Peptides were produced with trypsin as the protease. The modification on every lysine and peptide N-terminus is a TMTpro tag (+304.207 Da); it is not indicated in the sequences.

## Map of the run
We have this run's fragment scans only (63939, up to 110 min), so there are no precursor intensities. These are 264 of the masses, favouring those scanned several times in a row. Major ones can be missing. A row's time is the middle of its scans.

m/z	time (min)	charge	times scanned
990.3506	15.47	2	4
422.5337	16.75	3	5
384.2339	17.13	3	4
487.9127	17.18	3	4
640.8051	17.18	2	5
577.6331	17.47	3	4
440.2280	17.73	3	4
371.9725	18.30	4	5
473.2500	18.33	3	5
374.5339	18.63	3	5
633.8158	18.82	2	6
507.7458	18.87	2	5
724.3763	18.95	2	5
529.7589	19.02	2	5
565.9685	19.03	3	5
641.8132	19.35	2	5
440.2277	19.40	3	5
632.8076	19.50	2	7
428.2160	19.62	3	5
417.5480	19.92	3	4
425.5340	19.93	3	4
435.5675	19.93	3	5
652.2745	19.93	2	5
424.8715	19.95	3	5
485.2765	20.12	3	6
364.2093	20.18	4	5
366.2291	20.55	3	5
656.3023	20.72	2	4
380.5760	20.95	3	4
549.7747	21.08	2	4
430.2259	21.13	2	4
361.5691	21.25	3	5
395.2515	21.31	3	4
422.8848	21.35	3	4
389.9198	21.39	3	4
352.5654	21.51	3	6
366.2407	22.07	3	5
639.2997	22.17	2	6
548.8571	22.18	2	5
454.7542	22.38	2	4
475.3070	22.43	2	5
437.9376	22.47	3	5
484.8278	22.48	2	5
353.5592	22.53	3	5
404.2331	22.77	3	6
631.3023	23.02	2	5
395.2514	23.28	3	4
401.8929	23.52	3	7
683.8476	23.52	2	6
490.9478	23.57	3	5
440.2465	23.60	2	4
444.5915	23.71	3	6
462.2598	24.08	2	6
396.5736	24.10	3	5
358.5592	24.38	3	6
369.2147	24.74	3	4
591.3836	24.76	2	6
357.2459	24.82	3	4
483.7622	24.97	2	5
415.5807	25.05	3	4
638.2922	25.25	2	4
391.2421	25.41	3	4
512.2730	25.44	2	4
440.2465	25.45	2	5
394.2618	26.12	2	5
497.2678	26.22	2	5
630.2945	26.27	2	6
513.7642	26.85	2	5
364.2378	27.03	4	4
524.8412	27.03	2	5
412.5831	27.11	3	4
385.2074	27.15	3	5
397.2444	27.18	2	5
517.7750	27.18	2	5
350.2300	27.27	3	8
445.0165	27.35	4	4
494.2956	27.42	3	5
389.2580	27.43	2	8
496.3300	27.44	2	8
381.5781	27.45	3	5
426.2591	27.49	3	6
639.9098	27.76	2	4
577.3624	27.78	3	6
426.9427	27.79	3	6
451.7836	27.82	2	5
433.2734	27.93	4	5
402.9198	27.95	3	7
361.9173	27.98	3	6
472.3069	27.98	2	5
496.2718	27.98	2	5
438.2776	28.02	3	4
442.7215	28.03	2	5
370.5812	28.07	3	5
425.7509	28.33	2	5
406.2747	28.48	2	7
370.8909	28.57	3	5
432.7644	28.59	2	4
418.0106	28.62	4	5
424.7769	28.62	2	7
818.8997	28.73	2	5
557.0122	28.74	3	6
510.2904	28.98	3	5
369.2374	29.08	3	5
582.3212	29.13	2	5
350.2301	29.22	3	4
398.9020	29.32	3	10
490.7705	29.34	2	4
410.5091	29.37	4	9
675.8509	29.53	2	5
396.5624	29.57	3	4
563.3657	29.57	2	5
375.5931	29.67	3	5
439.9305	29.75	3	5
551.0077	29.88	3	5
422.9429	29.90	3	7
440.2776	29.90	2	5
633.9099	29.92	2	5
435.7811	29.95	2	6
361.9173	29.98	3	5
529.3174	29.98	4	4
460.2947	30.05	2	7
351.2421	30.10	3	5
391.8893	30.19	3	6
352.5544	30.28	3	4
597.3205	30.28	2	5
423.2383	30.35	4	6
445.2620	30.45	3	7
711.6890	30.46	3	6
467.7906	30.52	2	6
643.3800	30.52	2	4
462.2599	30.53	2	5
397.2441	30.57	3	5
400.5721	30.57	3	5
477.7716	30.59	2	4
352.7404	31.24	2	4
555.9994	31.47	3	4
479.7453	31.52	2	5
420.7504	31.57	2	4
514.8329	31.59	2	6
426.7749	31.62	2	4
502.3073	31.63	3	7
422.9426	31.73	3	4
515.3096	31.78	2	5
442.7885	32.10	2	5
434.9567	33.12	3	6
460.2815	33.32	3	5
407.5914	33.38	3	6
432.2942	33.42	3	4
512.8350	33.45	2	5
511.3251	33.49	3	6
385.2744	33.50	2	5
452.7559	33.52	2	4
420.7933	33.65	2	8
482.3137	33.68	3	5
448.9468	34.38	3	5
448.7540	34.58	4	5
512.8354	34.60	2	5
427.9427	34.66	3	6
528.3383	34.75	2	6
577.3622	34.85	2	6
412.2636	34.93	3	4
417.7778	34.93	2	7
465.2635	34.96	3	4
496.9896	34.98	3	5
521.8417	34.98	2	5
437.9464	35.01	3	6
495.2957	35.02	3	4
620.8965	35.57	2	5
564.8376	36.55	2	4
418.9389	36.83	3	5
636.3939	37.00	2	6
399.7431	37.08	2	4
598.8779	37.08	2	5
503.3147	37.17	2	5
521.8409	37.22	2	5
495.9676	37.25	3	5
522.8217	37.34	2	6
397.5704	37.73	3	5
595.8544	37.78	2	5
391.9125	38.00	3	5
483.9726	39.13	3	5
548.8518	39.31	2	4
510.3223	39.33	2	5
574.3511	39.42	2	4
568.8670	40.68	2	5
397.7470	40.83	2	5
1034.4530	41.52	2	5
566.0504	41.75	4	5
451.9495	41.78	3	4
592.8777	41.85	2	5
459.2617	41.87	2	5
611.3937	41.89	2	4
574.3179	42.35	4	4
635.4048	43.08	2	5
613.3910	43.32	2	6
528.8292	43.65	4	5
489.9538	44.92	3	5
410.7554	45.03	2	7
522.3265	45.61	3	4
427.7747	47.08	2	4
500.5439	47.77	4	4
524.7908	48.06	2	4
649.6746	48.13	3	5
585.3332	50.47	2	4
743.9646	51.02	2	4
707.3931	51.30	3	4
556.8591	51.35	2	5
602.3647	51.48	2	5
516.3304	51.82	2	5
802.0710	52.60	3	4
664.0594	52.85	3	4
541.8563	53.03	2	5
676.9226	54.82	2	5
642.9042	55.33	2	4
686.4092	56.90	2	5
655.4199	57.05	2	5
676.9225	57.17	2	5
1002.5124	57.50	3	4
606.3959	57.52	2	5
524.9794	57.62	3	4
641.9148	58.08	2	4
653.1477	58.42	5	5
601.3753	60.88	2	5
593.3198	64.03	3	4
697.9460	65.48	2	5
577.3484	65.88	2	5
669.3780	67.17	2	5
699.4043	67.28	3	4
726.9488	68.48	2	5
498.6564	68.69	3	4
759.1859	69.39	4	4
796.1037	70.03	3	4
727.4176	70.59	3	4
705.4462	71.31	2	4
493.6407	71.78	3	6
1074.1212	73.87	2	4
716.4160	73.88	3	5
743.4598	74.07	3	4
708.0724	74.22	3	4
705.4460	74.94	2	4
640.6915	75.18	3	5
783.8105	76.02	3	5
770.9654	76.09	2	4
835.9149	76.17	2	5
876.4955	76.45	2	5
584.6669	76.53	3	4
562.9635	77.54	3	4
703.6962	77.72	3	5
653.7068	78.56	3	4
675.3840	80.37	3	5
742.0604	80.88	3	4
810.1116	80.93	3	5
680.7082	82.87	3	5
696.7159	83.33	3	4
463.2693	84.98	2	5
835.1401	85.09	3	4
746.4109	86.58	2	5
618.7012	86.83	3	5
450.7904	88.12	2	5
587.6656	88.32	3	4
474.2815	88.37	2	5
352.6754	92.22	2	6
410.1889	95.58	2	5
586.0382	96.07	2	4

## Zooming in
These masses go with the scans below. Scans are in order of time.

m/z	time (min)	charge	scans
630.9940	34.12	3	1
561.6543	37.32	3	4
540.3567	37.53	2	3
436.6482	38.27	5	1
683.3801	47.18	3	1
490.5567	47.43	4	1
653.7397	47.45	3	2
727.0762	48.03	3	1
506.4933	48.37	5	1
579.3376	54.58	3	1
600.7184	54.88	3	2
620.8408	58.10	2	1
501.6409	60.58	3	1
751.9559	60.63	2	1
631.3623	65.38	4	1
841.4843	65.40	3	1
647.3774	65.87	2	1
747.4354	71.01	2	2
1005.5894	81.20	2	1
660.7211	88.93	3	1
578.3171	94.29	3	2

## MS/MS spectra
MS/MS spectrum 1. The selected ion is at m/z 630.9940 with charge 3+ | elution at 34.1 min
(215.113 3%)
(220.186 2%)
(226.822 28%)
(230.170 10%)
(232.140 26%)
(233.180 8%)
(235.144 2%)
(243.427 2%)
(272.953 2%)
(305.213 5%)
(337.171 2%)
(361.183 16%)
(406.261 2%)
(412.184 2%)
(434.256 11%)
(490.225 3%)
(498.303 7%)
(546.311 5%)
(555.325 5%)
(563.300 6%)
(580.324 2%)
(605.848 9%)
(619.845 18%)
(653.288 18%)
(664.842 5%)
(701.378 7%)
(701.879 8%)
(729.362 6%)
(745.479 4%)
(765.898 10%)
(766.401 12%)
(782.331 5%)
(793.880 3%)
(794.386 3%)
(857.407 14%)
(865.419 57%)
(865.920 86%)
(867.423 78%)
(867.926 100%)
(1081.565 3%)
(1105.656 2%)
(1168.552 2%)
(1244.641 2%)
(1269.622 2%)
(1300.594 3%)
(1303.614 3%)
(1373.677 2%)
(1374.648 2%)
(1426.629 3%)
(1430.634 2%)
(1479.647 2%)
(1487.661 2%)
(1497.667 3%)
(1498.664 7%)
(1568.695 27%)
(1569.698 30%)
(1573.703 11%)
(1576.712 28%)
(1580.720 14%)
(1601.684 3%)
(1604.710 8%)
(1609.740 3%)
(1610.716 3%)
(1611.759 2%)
Peptide matches:
#1 EEKNEYEEGR - 99%
Interpreted peaks: 215.113 [y2-NH3]; 232.140 [y2]; 305.213 [tag ion]; 361.183 [y3]; 406.261 [a1]; 434.256 [b1]; 490.225 [y4]; 498.303 [b3^2]; 555.325 [b4^2]; 563.300 [b2]; 619.845 [b5^2]; 653.288 [y5]; 664.842 [y8^2]; 701.378 [b6^2]; 701.879 [b6^2 isotope]; 729.362 [y9^2]; 765.898 [b7^2]; 766.401 [b7^2 isotope]; 782.331 [y6]

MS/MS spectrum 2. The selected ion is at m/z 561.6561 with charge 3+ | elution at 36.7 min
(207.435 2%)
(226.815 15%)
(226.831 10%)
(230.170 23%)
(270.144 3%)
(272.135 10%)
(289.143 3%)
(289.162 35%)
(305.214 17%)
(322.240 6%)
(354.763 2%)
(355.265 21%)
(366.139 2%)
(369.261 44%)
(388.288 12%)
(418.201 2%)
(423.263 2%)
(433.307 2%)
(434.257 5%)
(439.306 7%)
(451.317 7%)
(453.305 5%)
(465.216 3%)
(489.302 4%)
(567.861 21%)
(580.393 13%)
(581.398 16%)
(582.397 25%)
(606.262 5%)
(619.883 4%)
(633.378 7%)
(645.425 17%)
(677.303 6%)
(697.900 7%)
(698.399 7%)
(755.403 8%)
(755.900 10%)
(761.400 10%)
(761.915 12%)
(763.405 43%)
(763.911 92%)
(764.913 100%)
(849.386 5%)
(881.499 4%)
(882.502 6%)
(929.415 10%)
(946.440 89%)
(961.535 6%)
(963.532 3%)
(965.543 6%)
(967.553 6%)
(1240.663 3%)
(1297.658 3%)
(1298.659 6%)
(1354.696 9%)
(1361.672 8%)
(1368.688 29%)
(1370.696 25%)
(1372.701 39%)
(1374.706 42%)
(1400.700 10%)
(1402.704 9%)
Peptide matches:
#1 KPATAGMENR - 99%
Interpreted peaks: 270.144 [int PAT]; 272.135 [y2-NH3]; 289.162 [y2]; 305.214 [tag ion]; 369.261 [b1^2]; 418.201 [y3]; 453.305 [b3^2]; 567.861 [b6^2]; 606.262 [y5]; 633.378 [b7^2]; 677.303 [y6]; 697.900 [b8^2]; 698.399 [b8^2 isotope]; 849.386 [y8]; 929.415 [y9-NH3]; 946.440 [y9]

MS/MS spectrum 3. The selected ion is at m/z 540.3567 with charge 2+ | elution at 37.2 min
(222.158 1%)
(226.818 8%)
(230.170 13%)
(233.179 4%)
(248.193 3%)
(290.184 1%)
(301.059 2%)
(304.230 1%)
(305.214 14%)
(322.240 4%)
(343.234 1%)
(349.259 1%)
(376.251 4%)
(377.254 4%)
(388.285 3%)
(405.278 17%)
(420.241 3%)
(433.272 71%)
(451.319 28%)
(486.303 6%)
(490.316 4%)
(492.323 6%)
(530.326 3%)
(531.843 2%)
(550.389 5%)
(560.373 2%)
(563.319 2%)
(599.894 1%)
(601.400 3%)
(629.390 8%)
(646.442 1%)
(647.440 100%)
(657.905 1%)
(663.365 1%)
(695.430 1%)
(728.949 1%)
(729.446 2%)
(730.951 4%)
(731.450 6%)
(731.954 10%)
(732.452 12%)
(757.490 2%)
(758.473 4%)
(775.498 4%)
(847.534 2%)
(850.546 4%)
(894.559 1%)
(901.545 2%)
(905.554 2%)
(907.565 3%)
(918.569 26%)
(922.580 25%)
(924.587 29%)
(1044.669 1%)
Peptide matches: unknown

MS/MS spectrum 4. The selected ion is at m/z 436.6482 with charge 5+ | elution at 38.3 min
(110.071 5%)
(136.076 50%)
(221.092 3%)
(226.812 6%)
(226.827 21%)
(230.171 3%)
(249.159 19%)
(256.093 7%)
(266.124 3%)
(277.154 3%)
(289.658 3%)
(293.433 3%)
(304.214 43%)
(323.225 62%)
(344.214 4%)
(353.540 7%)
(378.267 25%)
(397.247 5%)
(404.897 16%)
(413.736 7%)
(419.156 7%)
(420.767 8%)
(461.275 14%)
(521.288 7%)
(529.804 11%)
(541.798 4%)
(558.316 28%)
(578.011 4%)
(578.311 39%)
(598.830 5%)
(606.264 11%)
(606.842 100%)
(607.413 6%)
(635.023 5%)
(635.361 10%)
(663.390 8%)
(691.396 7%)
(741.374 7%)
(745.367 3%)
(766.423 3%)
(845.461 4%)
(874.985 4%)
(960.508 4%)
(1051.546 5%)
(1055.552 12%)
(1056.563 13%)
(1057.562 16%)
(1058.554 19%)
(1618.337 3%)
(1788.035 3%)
Peptide matches:
#1 IYGDTIPGHQADKR - 99%
Interpreted peaks: 110.071 [imm. H]; 136.076 [imm. Y]; 221.092 [int YG]; 266.124 [int HQ]; 304.214 [y2^2]; 353.540 [y6^3]; 397.247 [y4^2]; 404.897 [y8^3]; 461.275 [y5^2]; 521.288 [y6-NH3^2]; 529.804 [y6^2]; 558.316 [y7^2]; 606.264 [int PGHQAD]; 606.842 [y8^2]; 663.390 [y9^2]

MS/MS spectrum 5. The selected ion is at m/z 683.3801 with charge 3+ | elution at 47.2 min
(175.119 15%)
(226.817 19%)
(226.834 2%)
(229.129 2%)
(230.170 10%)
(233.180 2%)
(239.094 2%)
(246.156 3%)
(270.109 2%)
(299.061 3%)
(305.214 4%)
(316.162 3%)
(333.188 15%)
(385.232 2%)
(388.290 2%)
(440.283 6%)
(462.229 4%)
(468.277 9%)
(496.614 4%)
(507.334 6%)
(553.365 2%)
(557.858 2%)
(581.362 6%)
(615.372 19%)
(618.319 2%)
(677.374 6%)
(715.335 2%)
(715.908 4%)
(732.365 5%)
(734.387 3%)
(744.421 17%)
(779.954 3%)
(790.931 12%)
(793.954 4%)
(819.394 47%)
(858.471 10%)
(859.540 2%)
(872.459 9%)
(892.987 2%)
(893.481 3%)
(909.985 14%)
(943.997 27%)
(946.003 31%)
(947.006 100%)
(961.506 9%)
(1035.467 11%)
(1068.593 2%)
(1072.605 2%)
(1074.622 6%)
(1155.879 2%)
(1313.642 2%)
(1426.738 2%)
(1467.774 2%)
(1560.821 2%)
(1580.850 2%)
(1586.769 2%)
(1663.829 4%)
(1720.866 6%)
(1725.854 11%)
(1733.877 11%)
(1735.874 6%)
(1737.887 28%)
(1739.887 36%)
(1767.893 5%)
Peptide matches:
#1 YLKTDSNGVESAR - 99%
Interpreted peaks: 175.119 [y1]; 229.129 [y2-NH3]; 246.156 [y2]; 305.214 [tag ion]; 316.162 [y3-NH3]; 333.188 [y3]; 440.283 [a1]; 462.229 [y4]; 468.277 [b1]; 507.334 [b3^2]; 553.365 [a2]; 557.858 [b4^2]; 581.362 [b2]; 615.372 [b5^2]; 618.319 [y6]; 677.374 [prec-H2O^3]; 715.335 [y7-NH3]; 715.908 [b7^2]; 732.365 [y7]; 734.387 [y11^2]; 744.421 [b8^2]; 790.931 [y12^2]; 793.954 [b9^2]; 819.394 [y8]; 858.471 [b10^2]; 892.987 [b11-H2O^2]; 893.481 [b11-NH3^2]; 1035.467 [y10]; 1467.774 [y11]; 1580.850 [y12]

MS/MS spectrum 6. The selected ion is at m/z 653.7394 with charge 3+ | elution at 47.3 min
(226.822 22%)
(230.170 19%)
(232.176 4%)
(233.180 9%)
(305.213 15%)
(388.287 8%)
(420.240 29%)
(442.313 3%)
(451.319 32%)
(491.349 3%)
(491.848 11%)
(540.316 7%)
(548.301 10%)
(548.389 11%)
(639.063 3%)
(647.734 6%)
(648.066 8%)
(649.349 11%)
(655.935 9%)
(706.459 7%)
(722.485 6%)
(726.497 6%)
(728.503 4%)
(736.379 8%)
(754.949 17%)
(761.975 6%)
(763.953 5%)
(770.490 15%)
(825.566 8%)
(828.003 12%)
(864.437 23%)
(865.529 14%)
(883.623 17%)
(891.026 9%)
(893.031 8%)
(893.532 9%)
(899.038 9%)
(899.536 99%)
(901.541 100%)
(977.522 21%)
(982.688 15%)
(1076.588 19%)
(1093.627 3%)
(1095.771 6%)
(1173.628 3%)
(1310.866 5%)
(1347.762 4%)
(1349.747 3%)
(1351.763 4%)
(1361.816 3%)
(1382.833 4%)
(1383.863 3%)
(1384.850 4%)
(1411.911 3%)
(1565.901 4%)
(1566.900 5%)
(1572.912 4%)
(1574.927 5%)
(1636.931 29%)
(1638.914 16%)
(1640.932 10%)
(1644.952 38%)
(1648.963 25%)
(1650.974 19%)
Peptide matches:
#1 DQTSQIVKK - 99%
Interpreted peaks: 305.213 [tag ion]; 420.240 [b1]; 442.313 [y2^2]; 451.319 [y1]; 491.848 [y3^2]; 548.301 [b2]; 548.389 [y4^2]; 647.734 [prec-H2O^3]; 648.066 [prec-NH3^3]; 649.349 [b3]; 655.935 [y6^2]; 706.459 [y7^2]; 736.379 [b4]; 754.949 [b8^2]; 761.975 [y8-NH3^2]; 770.490 [y8^2]; 864.437 [b5]; 883.623 [y2]; 977.522 [b6]; 982.688 [y3]; 1076.588 [b7]; 1095.771 [y4]; 1310.866 [y6]; 1411.911 [y7]

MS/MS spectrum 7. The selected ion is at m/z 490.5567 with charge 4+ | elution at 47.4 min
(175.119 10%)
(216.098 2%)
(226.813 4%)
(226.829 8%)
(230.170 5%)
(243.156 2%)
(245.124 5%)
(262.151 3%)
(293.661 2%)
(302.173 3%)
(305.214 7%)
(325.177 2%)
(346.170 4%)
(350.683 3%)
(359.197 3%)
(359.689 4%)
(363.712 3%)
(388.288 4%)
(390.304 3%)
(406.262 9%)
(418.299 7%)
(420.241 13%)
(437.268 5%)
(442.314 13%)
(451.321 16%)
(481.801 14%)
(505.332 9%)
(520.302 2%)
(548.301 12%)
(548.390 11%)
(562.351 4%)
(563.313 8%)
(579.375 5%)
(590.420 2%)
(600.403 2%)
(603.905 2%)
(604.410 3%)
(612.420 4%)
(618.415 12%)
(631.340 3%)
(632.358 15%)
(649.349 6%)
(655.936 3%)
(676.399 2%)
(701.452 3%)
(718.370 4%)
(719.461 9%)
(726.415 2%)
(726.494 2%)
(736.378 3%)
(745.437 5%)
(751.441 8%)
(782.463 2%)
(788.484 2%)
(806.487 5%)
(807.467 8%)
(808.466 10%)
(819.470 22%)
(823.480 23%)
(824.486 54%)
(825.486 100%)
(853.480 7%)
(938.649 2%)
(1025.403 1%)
Same neutral mass as scan 6, in a different charge state and at about the same time. The peaks in common include scan 6's b1, b2, b3, b4, y1, y2^2, y4^2 and y6^2.
Peptide matches:
#1 DQTSQIVKK - 99%
Interpreted peaks: 305.214 [tag ion]; 420.241 [b1]; 442.314 [y2^2]; 451.321 [y1]; 520.302 [a2]; 548.301 [b2]; 548.390 [y4^2]; 603.905 [y5-NH3^2]; 604.410 [y5-NH3^2 isotope]; 612.420 [y5^2]; 631.340 [b3-H2O]; 649.349 [b3]; 655.936 [y6^2]; 718.370 [b4-H2O]; 736.378 [b4]

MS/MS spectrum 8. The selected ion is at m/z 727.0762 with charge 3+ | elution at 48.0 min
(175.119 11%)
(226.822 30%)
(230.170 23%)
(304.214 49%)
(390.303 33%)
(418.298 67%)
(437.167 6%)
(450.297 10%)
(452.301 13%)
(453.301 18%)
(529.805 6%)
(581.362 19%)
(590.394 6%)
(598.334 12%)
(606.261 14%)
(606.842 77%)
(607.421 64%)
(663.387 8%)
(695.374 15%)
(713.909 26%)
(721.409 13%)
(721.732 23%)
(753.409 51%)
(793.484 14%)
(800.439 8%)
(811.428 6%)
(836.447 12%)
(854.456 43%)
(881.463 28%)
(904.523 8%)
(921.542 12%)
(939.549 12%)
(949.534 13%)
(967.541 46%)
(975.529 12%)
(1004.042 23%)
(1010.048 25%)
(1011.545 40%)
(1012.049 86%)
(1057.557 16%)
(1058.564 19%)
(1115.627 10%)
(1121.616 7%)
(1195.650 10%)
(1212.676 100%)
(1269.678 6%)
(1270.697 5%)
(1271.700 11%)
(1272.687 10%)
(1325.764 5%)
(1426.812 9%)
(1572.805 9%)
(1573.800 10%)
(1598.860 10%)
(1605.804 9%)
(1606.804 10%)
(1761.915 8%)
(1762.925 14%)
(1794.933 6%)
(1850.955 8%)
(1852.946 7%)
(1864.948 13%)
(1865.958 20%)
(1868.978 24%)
The same neutral mass as scan 4, in a different charge state, but 10 min later. The peaks in common include scan 4's y2^2, y6^2, y8^2 and y9^2.
Peptide matches:
#1 IYGDTIPGHQADKR - 99%
Interpreted peaks: 175.119 [y1]; 304.214 [y2^2]; 390.303 [a1]; 418.298 [b1]; 437.167 [int YGDT]; 529.805 [y6^2]; 581.362 [b2]; 590.394 [y2-NH3]; 598.334 [y8-NH3^2]; 606.261 [int PGHQAD]; 606.842 [y8^2]; 607.421 [y2]; 663.387 [y9^2]; 713.909 [y10^2]; 753.409 [b4]; 793.484 [y4]; 836.447 [b5-H2O]; 854.456 [b5]; 881.463 [y13^2]; 904.523 [y5-NH3]; 921.542 [y5]; 939.549 [a6]; 949.534 [b6-H2O]; 967.541 [b6]; 1115.627 [y7]; 1121.616 [b8]; 1195.650 [y8-NH3]; 1212.676 [y8]; 1325.764 [y9]; 1426.812 [y10]; 1572.805 [b12]; 1573.800 [b12 isotope]; 1598.860 [y12]; 1761.915 [y13]; 1762.925 [y13 isotope]

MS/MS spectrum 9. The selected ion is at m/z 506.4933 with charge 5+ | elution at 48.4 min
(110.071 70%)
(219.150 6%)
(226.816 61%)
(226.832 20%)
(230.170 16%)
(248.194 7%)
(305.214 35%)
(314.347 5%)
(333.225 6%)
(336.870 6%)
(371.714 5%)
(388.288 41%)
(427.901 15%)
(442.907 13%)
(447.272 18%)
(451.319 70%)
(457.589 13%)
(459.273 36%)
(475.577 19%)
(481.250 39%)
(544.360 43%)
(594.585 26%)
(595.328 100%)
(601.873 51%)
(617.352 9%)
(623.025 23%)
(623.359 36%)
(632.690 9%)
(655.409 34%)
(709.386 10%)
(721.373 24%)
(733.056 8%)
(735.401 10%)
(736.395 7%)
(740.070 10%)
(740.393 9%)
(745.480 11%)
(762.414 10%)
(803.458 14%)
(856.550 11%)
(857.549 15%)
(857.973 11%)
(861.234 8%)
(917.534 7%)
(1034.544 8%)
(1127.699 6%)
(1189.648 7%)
Peptide matches:
#1 IREVDTGNHDKGFK - 90%
Interpreted peaks: 110.071 [imm. H]; 305.214 [tag ion]; 442.907 [b9^3]; 447.272 [y6^3]; 451.319 [y1]; 459.273 [b5^2]; 481.250 [b10^3]; 544.360 [y4^2]; 595.328 [b8^2]; 601.873 [y5^2]; 655.409 [y3]; 721.373 [b10^2]; 917.534 [b5]; 1189.648 [b8]

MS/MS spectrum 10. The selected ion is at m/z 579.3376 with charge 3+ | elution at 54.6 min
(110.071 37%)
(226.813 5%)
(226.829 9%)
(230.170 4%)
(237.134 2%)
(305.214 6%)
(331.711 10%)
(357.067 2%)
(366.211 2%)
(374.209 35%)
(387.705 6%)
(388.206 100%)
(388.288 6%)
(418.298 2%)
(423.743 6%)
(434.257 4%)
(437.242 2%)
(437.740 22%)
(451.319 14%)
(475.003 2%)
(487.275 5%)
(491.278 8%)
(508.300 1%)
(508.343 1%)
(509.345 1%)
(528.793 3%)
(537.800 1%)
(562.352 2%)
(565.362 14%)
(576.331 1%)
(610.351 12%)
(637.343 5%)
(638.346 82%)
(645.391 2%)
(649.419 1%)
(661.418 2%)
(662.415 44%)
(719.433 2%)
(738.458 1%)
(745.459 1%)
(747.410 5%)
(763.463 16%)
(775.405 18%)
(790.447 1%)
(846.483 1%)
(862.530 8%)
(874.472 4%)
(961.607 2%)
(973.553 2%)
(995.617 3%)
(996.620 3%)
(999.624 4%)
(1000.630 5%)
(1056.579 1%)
Peptide matches:
#1 EGFHVVTPNK - 99%
Interpreted peaks: 110.071 [imm. H]; 237.134 [int HV]; 305.214 [tag ion]; 331.711 [y3^2]; 388.206 [b4^2]; 434.257 [b1]; 437.740 [b5^2]; 451.319 [y1]; 487.275 [b6^2]; 491.278 [b2]; 528.793 [b7-H2O^2]; 537.800 [b7^2]; 565.362 [y2]; 610.351 [a3]; 638.346 [b3]; 645.391 [y3-NH3]; 662.415 [y3]; 745.459 [y4-H2O]; 747.410 [a4]; 763.463 [y4]; 775.405 [b4]; 846.483 [a5]; 862.530 [y5]; 874.472 [b5]; 961.607 [y6]; 1056.579 [b7-H2O]

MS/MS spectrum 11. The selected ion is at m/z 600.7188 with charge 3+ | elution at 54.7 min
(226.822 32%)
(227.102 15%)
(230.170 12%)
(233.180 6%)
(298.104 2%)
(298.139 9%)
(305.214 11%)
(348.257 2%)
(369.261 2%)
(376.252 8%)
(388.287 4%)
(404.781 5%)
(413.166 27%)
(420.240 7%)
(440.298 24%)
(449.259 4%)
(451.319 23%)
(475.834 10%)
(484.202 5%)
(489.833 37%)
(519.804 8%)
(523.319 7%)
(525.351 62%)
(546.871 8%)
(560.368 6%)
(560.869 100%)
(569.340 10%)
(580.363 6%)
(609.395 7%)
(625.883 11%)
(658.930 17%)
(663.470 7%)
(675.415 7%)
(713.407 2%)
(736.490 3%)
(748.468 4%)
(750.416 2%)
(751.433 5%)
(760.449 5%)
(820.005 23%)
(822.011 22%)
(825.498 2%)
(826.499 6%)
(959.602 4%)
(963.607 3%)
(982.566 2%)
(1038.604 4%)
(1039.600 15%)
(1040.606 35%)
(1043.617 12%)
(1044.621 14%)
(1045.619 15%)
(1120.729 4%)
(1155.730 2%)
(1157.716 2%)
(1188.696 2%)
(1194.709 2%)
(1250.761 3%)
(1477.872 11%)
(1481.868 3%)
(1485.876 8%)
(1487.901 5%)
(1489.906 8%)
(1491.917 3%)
Peptide matches:
#1 N[Deamidated]KGEVLVK - 50%
#2 other - 50%
Interpreted peaks: 305.214 [tag ion]; 420.240 [b1]; 451.319 [y1]; 519.804 [b4^2]; 569.340 [b5^2]; 625.883 [b6^2]; 663.470 [y3]; 675.415 [b7^2]; 1038.604 [b4]; 1250.761 [b6]

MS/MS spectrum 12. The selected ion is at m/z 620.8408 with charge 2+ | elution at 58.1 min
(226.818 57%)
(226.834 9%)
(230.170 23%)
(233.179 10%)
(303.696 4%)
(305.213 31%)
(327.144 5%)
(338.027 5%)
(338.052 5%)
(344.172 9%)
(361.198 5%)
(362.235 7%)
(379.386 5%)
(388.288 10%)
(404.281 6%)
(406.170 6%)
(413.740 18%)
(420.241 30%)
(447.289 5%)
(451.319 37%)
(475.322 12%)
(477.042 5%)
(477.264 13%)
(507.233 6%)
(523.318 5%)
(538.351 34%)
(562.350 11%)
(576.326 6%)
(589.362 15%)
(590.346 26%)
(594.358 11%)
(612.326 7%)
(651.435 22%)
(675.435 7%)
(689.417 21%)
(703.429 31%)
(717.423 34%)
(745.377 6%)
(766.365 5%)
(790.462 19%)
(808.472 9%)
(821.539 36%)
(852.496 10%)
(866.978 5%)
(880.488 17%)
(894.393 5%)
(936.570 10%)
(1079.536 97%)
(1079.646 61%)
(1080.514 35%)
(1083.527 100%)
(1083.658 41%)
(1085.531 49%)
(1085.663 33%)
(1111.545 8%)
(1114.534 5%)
Peptide matches:
#1 GINQYWR - 90%
Interpreted peaks: 305.213 [tag ion]; 344.172 [y2-NH3]; 361.198 [y2]; 362.235 [b1]; 475.322 [b2]; 507.233 [y3-NH3]; 589.362 [b3]; 612.326 [prec-NH3^2]; 717.423 [b4]; 766.365 [y5]; 852.496 [a5]; 880.488 [b5]

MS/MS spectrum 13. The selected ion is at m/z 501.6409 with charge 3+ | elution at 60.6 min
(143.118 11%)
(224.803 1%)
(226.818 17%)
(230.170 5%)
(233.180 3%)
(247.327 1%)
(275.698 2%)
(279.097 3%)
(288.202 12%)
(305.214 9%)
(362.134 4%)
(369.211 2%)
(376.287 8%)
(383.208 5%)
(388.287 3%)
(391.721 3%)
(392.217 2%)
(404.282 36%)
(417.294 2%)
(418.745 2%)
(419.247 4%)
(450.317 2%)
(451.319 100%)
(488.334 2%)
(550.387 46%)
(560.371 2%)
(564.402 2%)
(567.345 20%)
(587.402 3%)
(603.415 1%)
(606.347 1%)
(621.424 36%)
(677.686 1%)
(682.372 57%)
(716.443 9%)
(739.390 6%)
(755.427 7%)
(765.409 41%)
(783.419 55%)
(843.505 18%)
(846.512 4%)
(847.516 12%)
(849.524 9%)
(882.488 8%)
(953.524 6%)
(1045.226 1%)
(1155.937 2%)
Peptide matches:
#1 VYDTVAVK - 99%
Interpreted peaks: 275.698 [y2^2]; 279.097 [int YD]; 305.214 [tag ion]; 376.287 [a1]; 404.282 [b1]; 451.319 [y1]; 550.387 [y2]; 567.345 [b2]; 603.415 [y3-H2O]; 621.424 [y3]; 682.372 [b3]; 755.427 [a4]; 765.409 [b4-H2O]; 783.419 [b4]; 882.488 [b5]; 953.524 [b6]

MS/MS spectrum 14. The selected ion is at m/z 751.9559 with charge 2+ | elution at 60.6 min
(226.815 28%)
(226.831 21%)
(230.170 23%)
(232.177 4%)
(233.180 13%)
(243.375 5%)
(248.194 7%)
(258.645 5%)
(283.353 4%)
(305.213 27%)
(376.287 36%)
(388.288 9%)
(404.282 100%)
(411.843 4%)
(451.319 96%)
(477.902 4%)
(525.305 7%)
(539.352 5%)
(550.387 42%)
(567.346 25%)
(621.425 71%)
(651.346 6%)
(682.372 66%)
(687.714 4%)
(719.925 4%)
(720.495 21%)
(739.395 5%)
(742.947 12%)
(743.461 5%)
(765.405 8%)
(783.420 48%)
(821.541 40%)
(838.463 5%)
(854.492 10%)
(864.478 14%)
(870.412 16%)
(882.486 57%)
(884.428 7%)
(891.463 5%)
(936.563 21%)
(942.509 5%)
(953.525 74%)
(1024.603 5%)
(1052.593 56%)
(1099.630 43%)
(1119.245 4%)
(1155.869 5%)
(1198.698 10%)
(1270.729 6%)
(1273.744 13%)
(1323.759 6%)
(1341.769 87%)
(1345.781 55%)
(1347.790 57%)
The same neutral mass as scan 13, in a different charge state and at about the same time. The peaks in common include scan 13's b2, b3, b4, b5, b6, y1, y2 and y3.
Peptide matches:
#1 VYDTVAVK - 99%
Interpreted peaks: 305.213 [tag ion]; 376.287 [a1]; 404.282 [b1]; 451.319 [y1]; 539.352 [a2]; 550.387 [y2]; 567.346 [b2]; 621.425 [y3]; 682.372 [b3]; 720.495 [y4]; 742.947 [prec-H2O^2]; 765.405 [b4-H2O]; 783.420 [b4]; 821.541 [y5]; 854.492 [a5]; 864.478 [b5-H2O]; 882.486 [b5]; 936.563 [y6]; 953.525 [b6]; 1024.603 [a7]; 1052.593 [b7]; 1099.630 [y7]

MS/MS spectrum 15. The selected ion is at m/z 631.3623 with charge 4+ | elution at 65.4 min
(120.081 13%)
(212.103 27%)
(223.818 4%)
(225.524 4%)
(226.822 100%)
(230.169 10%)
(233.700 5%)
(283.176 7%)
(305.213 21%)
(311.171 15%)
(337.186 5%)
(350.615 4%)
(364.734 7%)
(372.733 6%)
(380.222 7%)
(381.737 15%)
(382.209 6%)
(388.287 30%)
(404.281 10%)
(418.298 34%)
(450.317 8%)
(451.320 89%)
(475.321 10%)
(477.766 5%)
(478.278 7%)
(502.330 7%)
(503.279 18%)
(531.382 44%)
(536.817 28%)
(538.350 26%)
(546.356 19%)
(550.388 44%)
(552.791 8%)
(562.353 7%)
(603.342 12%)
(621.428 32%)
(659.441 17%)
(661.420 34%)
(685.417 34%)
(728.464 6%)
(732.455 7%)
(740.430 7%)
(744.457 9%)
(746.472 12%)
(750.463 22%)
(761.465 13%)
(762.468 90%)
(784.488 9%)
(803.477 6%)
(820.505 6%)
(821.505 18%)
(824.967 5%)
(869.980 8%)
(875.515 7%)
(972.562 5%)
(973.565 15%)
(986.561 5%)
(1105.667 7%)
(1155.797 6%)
Peptide matches:
#1 LIQSENDDSKVFSK - 99%
Interpreted peaks: 120.081 [imm. F]; 305.213 [tag ion]; 418.298 [b1]; 451.320 [y1]; 531.382 [b2]; 538.350 [y2]; 659.441 [b3]; 685.417 [y3]; 728.464 [b4-H2O]; 746.472 [b4]; 784.488 [y4]; 869.980 [b10^2]; 875.515 [b5]
Probably co-isolated: VGTVTPNVAEAVK, 3+, precursor 631.71. Ions: 550.388 [y2]; 562.353 [b3]; 621.428 [y3]; 661.420 [b4]; 750.463 [y4]; 762.468 [b5]; 821.505 [y5]; 973.565 [b7]

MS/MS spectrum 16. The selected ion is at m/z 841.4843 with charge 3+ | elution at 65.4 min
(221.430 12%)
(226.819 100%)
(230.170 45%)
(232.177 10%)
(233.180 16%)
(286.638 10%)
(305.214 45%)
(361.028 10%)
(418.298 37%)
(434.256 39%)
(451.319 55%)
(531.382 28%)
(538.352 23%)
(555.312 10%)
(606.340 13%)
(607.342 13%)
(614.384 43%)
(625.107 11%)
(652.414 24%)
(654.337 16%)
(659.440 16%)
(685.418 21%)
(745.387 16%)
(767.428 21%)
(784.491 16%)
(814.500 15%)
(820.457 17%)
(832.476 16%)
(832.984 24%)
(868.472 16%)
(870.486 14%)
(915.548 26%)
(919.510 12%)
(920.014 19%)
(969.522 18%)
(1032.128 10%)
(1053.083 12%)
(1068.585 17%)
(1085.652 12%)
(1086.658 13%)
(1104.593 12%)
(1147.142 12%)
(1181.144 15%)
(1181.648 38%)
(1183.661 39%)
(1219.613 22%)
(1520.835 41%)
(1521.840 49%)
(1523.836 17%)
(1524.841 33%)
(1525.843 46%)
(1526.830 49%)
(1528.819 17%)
Same neutral mass as scan 15, at another charge and at about the same time. The peaks in common include that scan's b1, b2, b3, y1, y2, y3 and y4.
Peptide matches:
#1 LIQSENDDSKVFSK - 99%
Interpreted peaks: 305.214 [tag ion]; 418.298 [b1]; 451.319 [y1]; 531.382 [b2]; 538.352 [y2]; 652.414 [y6^2]; 659.440 [b3]; 685.418 [y3]; 784.491 [y4]; 919.510 [b11^2]; 920.014 [b11^2 isotope]; 1053.083 [y13^2]; 1104.593 [b7]; 1219.613 [b8]
Probably co-isolated: EYGLTTVYK, 2+, precursor 841.49. Ions: 614.384 [y2]; 654.337 [b3]; 767.428 [b4]; 814.500 [y4]; 868.472 [b5]; 915.548 [y5]; 969.522 [b6]; 1068.585 [b7]; 1085.652 [y7]

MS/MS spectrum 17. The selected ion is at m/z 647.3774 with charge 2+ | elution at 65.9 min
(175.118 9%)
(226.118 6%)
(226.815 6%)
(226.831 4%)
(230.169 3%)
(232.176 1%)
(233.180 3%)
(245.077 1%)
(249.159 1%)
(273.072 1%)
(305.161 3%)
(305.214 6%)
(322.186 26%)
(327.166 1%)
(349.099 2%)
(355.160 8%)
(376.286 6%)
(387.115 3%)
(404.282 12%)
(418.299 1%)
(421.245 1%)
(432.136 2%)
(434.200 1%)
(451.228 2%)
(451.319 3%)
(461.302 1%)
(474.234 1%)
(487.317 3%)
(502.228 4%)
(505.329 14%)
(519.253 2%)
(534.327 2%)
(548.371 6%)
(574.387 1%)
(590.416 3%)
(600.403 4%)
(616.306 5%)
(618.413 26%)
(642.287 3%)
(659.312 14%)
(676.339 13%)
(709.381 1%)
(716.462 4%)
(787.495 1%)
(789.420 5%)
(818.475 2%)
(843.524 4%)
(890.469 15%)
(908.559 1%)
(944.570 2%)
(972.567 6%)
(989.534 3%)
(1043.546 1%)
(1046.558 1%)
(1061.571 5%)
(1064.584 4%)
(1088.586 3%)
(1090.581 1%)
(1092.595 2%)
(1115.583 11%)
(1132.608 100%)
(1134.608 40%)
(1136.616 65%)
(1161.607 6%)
Peptide matches:
#1 VTLPQEFR - 99%
Interpreted peaks: 175.118 [y1]; 305.161 [y2-NH3]; 305.214 [tag ion]; 322.186 [y2]; 355.160 [int PQE]; 376.286 [a1]; 404.282 [b1]; 434.200 [y3-NH3]; 451.228 [y3]; 487.317 [b2-H2O]; 502.228 [int PQEF]; 505.329 [b2]; 590.416 [a3]; 600.403 [b3-H2O]; 618.413 [b3]; 659.312 [y5-NH3]; 676.339 [y5]; 789.420 [y6]; 843.524 [b5]; 890.469 [y7]; 944.570 [a6]; 972.567 [b6]

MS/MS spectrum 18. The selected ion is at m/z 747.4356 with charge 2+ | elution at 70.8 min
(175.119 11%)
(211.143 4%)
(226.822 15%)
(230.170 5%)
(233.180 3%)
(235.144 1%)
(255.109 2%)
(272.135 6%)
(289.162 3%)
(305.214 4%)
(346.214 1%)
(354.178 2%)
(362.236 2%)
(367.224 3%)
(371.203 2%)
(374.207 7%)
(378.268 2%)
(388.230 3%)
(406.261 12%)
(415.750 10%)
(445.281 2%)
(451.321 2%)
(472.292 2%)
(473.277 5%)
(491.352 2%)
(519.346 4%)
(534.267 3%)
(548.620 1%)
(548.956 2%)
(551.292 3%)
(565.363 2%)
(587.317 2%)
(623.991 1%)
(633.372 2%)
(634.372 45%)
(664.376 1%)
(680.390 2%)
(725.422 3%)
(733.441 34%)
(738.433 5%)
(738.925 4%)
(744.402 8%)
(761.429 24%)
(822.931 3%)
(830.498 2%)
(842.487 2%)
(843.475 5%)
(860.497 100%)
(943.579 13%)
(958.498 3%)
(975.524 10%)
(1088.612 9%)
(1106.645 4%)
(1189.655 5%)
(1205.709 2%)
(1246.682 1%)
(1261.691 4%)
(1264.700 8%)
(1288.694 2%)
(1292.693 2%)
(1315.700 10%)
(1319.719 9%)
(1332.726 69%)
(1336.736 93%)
Peptide matches:
#1 TIDVPLYVNR - 99%
Interpreted peaks: 175.119 [y1]; 211.143 [int PL]; 272.135 [y2-NH3]; 289.162 [y2]; 305.214 [tag ion]; 371.203 [y3-NH3]; 374.207 [int PLY]; 378.268 [a1]; 388.230 [y3]; 406.261 [b1]; 473.277 [int VPLY]; 491.352 [a2]; 519.346 [b2]; 534.267 [y4-NH3]; 551.292 [y4]; 587.317 [int PLYVN]; 634.372 [b3]; 664.376 [y5]; 733.441 [b4]; 738.433 [prec-H2O^2]; 738.925 [prec-NH3^2]; 744.402 [y6-NH3]; 761.429 [y6]; 830.498 [b5]; 843.475 [y7-NH3]; 860.497 [y7]; 943.579 [b6]; 958.498 [y8-NH3]; 975.524 [y8]; 1088.612 [y9]; 1106.645 [b7]; 1205.709 [b8]

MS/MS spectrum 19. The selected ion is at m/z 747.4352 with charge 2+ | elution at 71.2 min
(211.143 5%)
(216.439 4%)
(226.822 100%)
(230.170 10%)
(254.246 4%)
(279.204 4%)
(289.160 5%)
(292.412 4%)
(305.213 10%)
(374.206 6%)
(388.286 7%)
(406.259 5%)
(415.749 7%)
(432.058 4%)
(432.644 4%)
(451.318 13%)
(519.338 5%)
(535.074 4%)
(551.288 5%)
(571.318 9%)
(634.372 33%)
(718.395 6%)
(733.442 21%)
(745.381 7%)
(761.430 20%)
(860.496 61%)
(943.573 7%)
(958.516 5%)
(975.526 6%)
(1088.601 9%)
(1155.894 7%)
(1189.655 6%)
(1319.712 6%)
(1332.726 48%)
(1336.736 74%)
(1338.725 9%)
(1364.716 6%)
Same precursor as scan 18 and at about the same time. The peaks in common include that scan's b4, b6, y2, y4, y6, y7, y8 and y9.
Peptide matches:
#1 TIDVPLYVNR - 99%
Interpreted peaks: 289.160 [y2]; 305.213 [tag ion]; 374.206 [int PLY]; 406.259 [b1]; 519.338 [b2]; 551.288 [y4]; 634.372 [b3]; 733.442 [b4]; 761.430 [y6]; 860.496 [y7]; 943.573 [b6]; 958.516 [y8-NH3]; 975.526 [y8]; 1088.601 [y9]

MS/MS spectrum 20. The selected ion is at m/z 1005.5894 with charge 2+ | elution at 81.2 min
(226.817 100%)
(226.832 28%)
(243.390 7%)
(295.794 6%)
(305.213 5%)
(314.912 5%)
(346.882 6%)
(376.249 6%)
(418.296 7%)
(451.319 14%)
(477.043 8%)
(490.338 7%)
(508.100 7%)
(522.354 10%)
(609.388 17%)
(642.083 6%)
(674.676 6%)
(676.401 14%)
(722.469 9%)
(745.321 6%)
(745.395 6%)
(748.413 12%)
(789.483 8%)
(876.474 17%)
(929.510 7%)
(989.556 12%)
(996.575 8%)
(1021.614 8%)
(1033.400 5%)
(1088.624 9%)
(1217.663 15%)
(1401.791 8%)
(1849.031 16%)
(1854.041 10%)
Peptide matches:
#1 LTNDQIVEALSAK - 99%
Interpreted peaks: 305.213 [tag ion]; 418.296 [b1]; 451.319 [y1]; 522.354 [y2]; 609.388 [y3]; 722.469 [y4]; 748.413 [b4]; 876.474 [b5]; 989.556 [b6]; 996.575 [prec-H2O^2]; 1021.614 [y7]; 1088.624 [b7]; 1217.663 [b8]; 1401.791 [b10]

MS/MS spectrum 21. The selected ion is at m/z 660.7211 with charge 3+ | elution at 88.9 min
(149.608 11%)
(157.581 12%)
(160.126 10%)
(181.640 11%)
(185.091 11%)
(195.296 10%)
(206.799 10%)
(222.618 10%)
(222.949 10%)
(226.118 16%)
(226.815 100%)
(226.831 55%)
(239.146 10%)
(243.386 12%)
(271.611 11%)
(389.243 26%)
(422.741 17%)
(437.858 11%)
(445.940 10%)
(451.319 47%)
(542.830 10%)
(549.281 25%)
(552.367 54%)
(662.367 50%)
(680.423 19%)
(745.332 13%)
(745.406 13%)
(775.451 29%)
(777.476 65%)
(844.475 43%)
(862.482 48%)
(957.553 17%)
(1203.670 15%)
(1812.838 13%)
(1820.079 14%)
Peptide matches:
#1 EDILSLLDPQTK - 99%
Interpreted peaks: 226.118 [int PQ]; 389.243 [y4^2]; 451.319 [y1]; 549.281 [b2]; 552.367 [y2]; 662.367 [b3]; 680.423 [y3]; 775.451 [b4]; 777.476 [y4]; 844.475 [b5-H2O]; 862.482 [b5]; 957.553 [b6-H2O]; 1203.670 [b8]

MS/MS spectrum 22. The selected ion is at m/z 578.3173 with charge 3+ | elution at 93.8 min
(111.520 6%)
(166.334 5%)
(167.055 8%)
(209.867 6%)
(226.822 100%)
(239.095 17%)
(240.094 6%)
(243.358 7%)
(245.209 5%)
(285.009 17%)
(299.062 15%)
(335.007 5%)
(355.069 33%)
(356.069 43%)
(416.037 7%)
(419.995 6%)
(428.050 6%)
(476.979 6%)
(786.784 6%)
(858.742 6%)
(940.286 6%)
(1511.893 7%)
Peptide matches: unassigned

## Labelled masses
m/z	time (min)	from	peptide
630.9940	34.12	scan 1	EEKNEYEEGR
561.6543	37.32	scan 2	KPATAGMENR
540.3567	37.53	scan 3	unassigned
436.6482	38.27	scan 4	IYGDTIPGHQADKR
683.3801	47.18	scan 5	YLKTDSNGVESAR
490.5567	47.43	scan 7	DQTSQIVKK
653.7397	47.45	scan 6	DQTSQIVKK
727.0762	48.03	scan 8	IYGDTIPGHQADKR
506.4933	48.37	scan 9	IREVDTGNHDKGFK
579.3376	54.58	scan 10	EGFHVVTPNK
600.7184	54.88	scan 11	N[Deamidated]KGEVLVK (uncertain)
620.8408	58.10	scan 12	GINQYWR
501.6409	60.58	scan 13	VYDTVAVK
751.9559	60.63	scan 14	VYDTVAVK
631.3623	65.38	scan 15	LIQSENDDSKVFSK
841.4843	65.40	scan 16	LIQSENDDSKVFSK
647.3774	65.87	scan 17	VTLPQEFR
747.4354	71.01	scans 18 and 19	TIDVPLYVNR
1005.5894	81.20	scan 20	LTNDQIVEALSAK
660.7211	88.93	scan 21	EDILSLLDPQTK
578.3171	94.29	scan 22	unassigned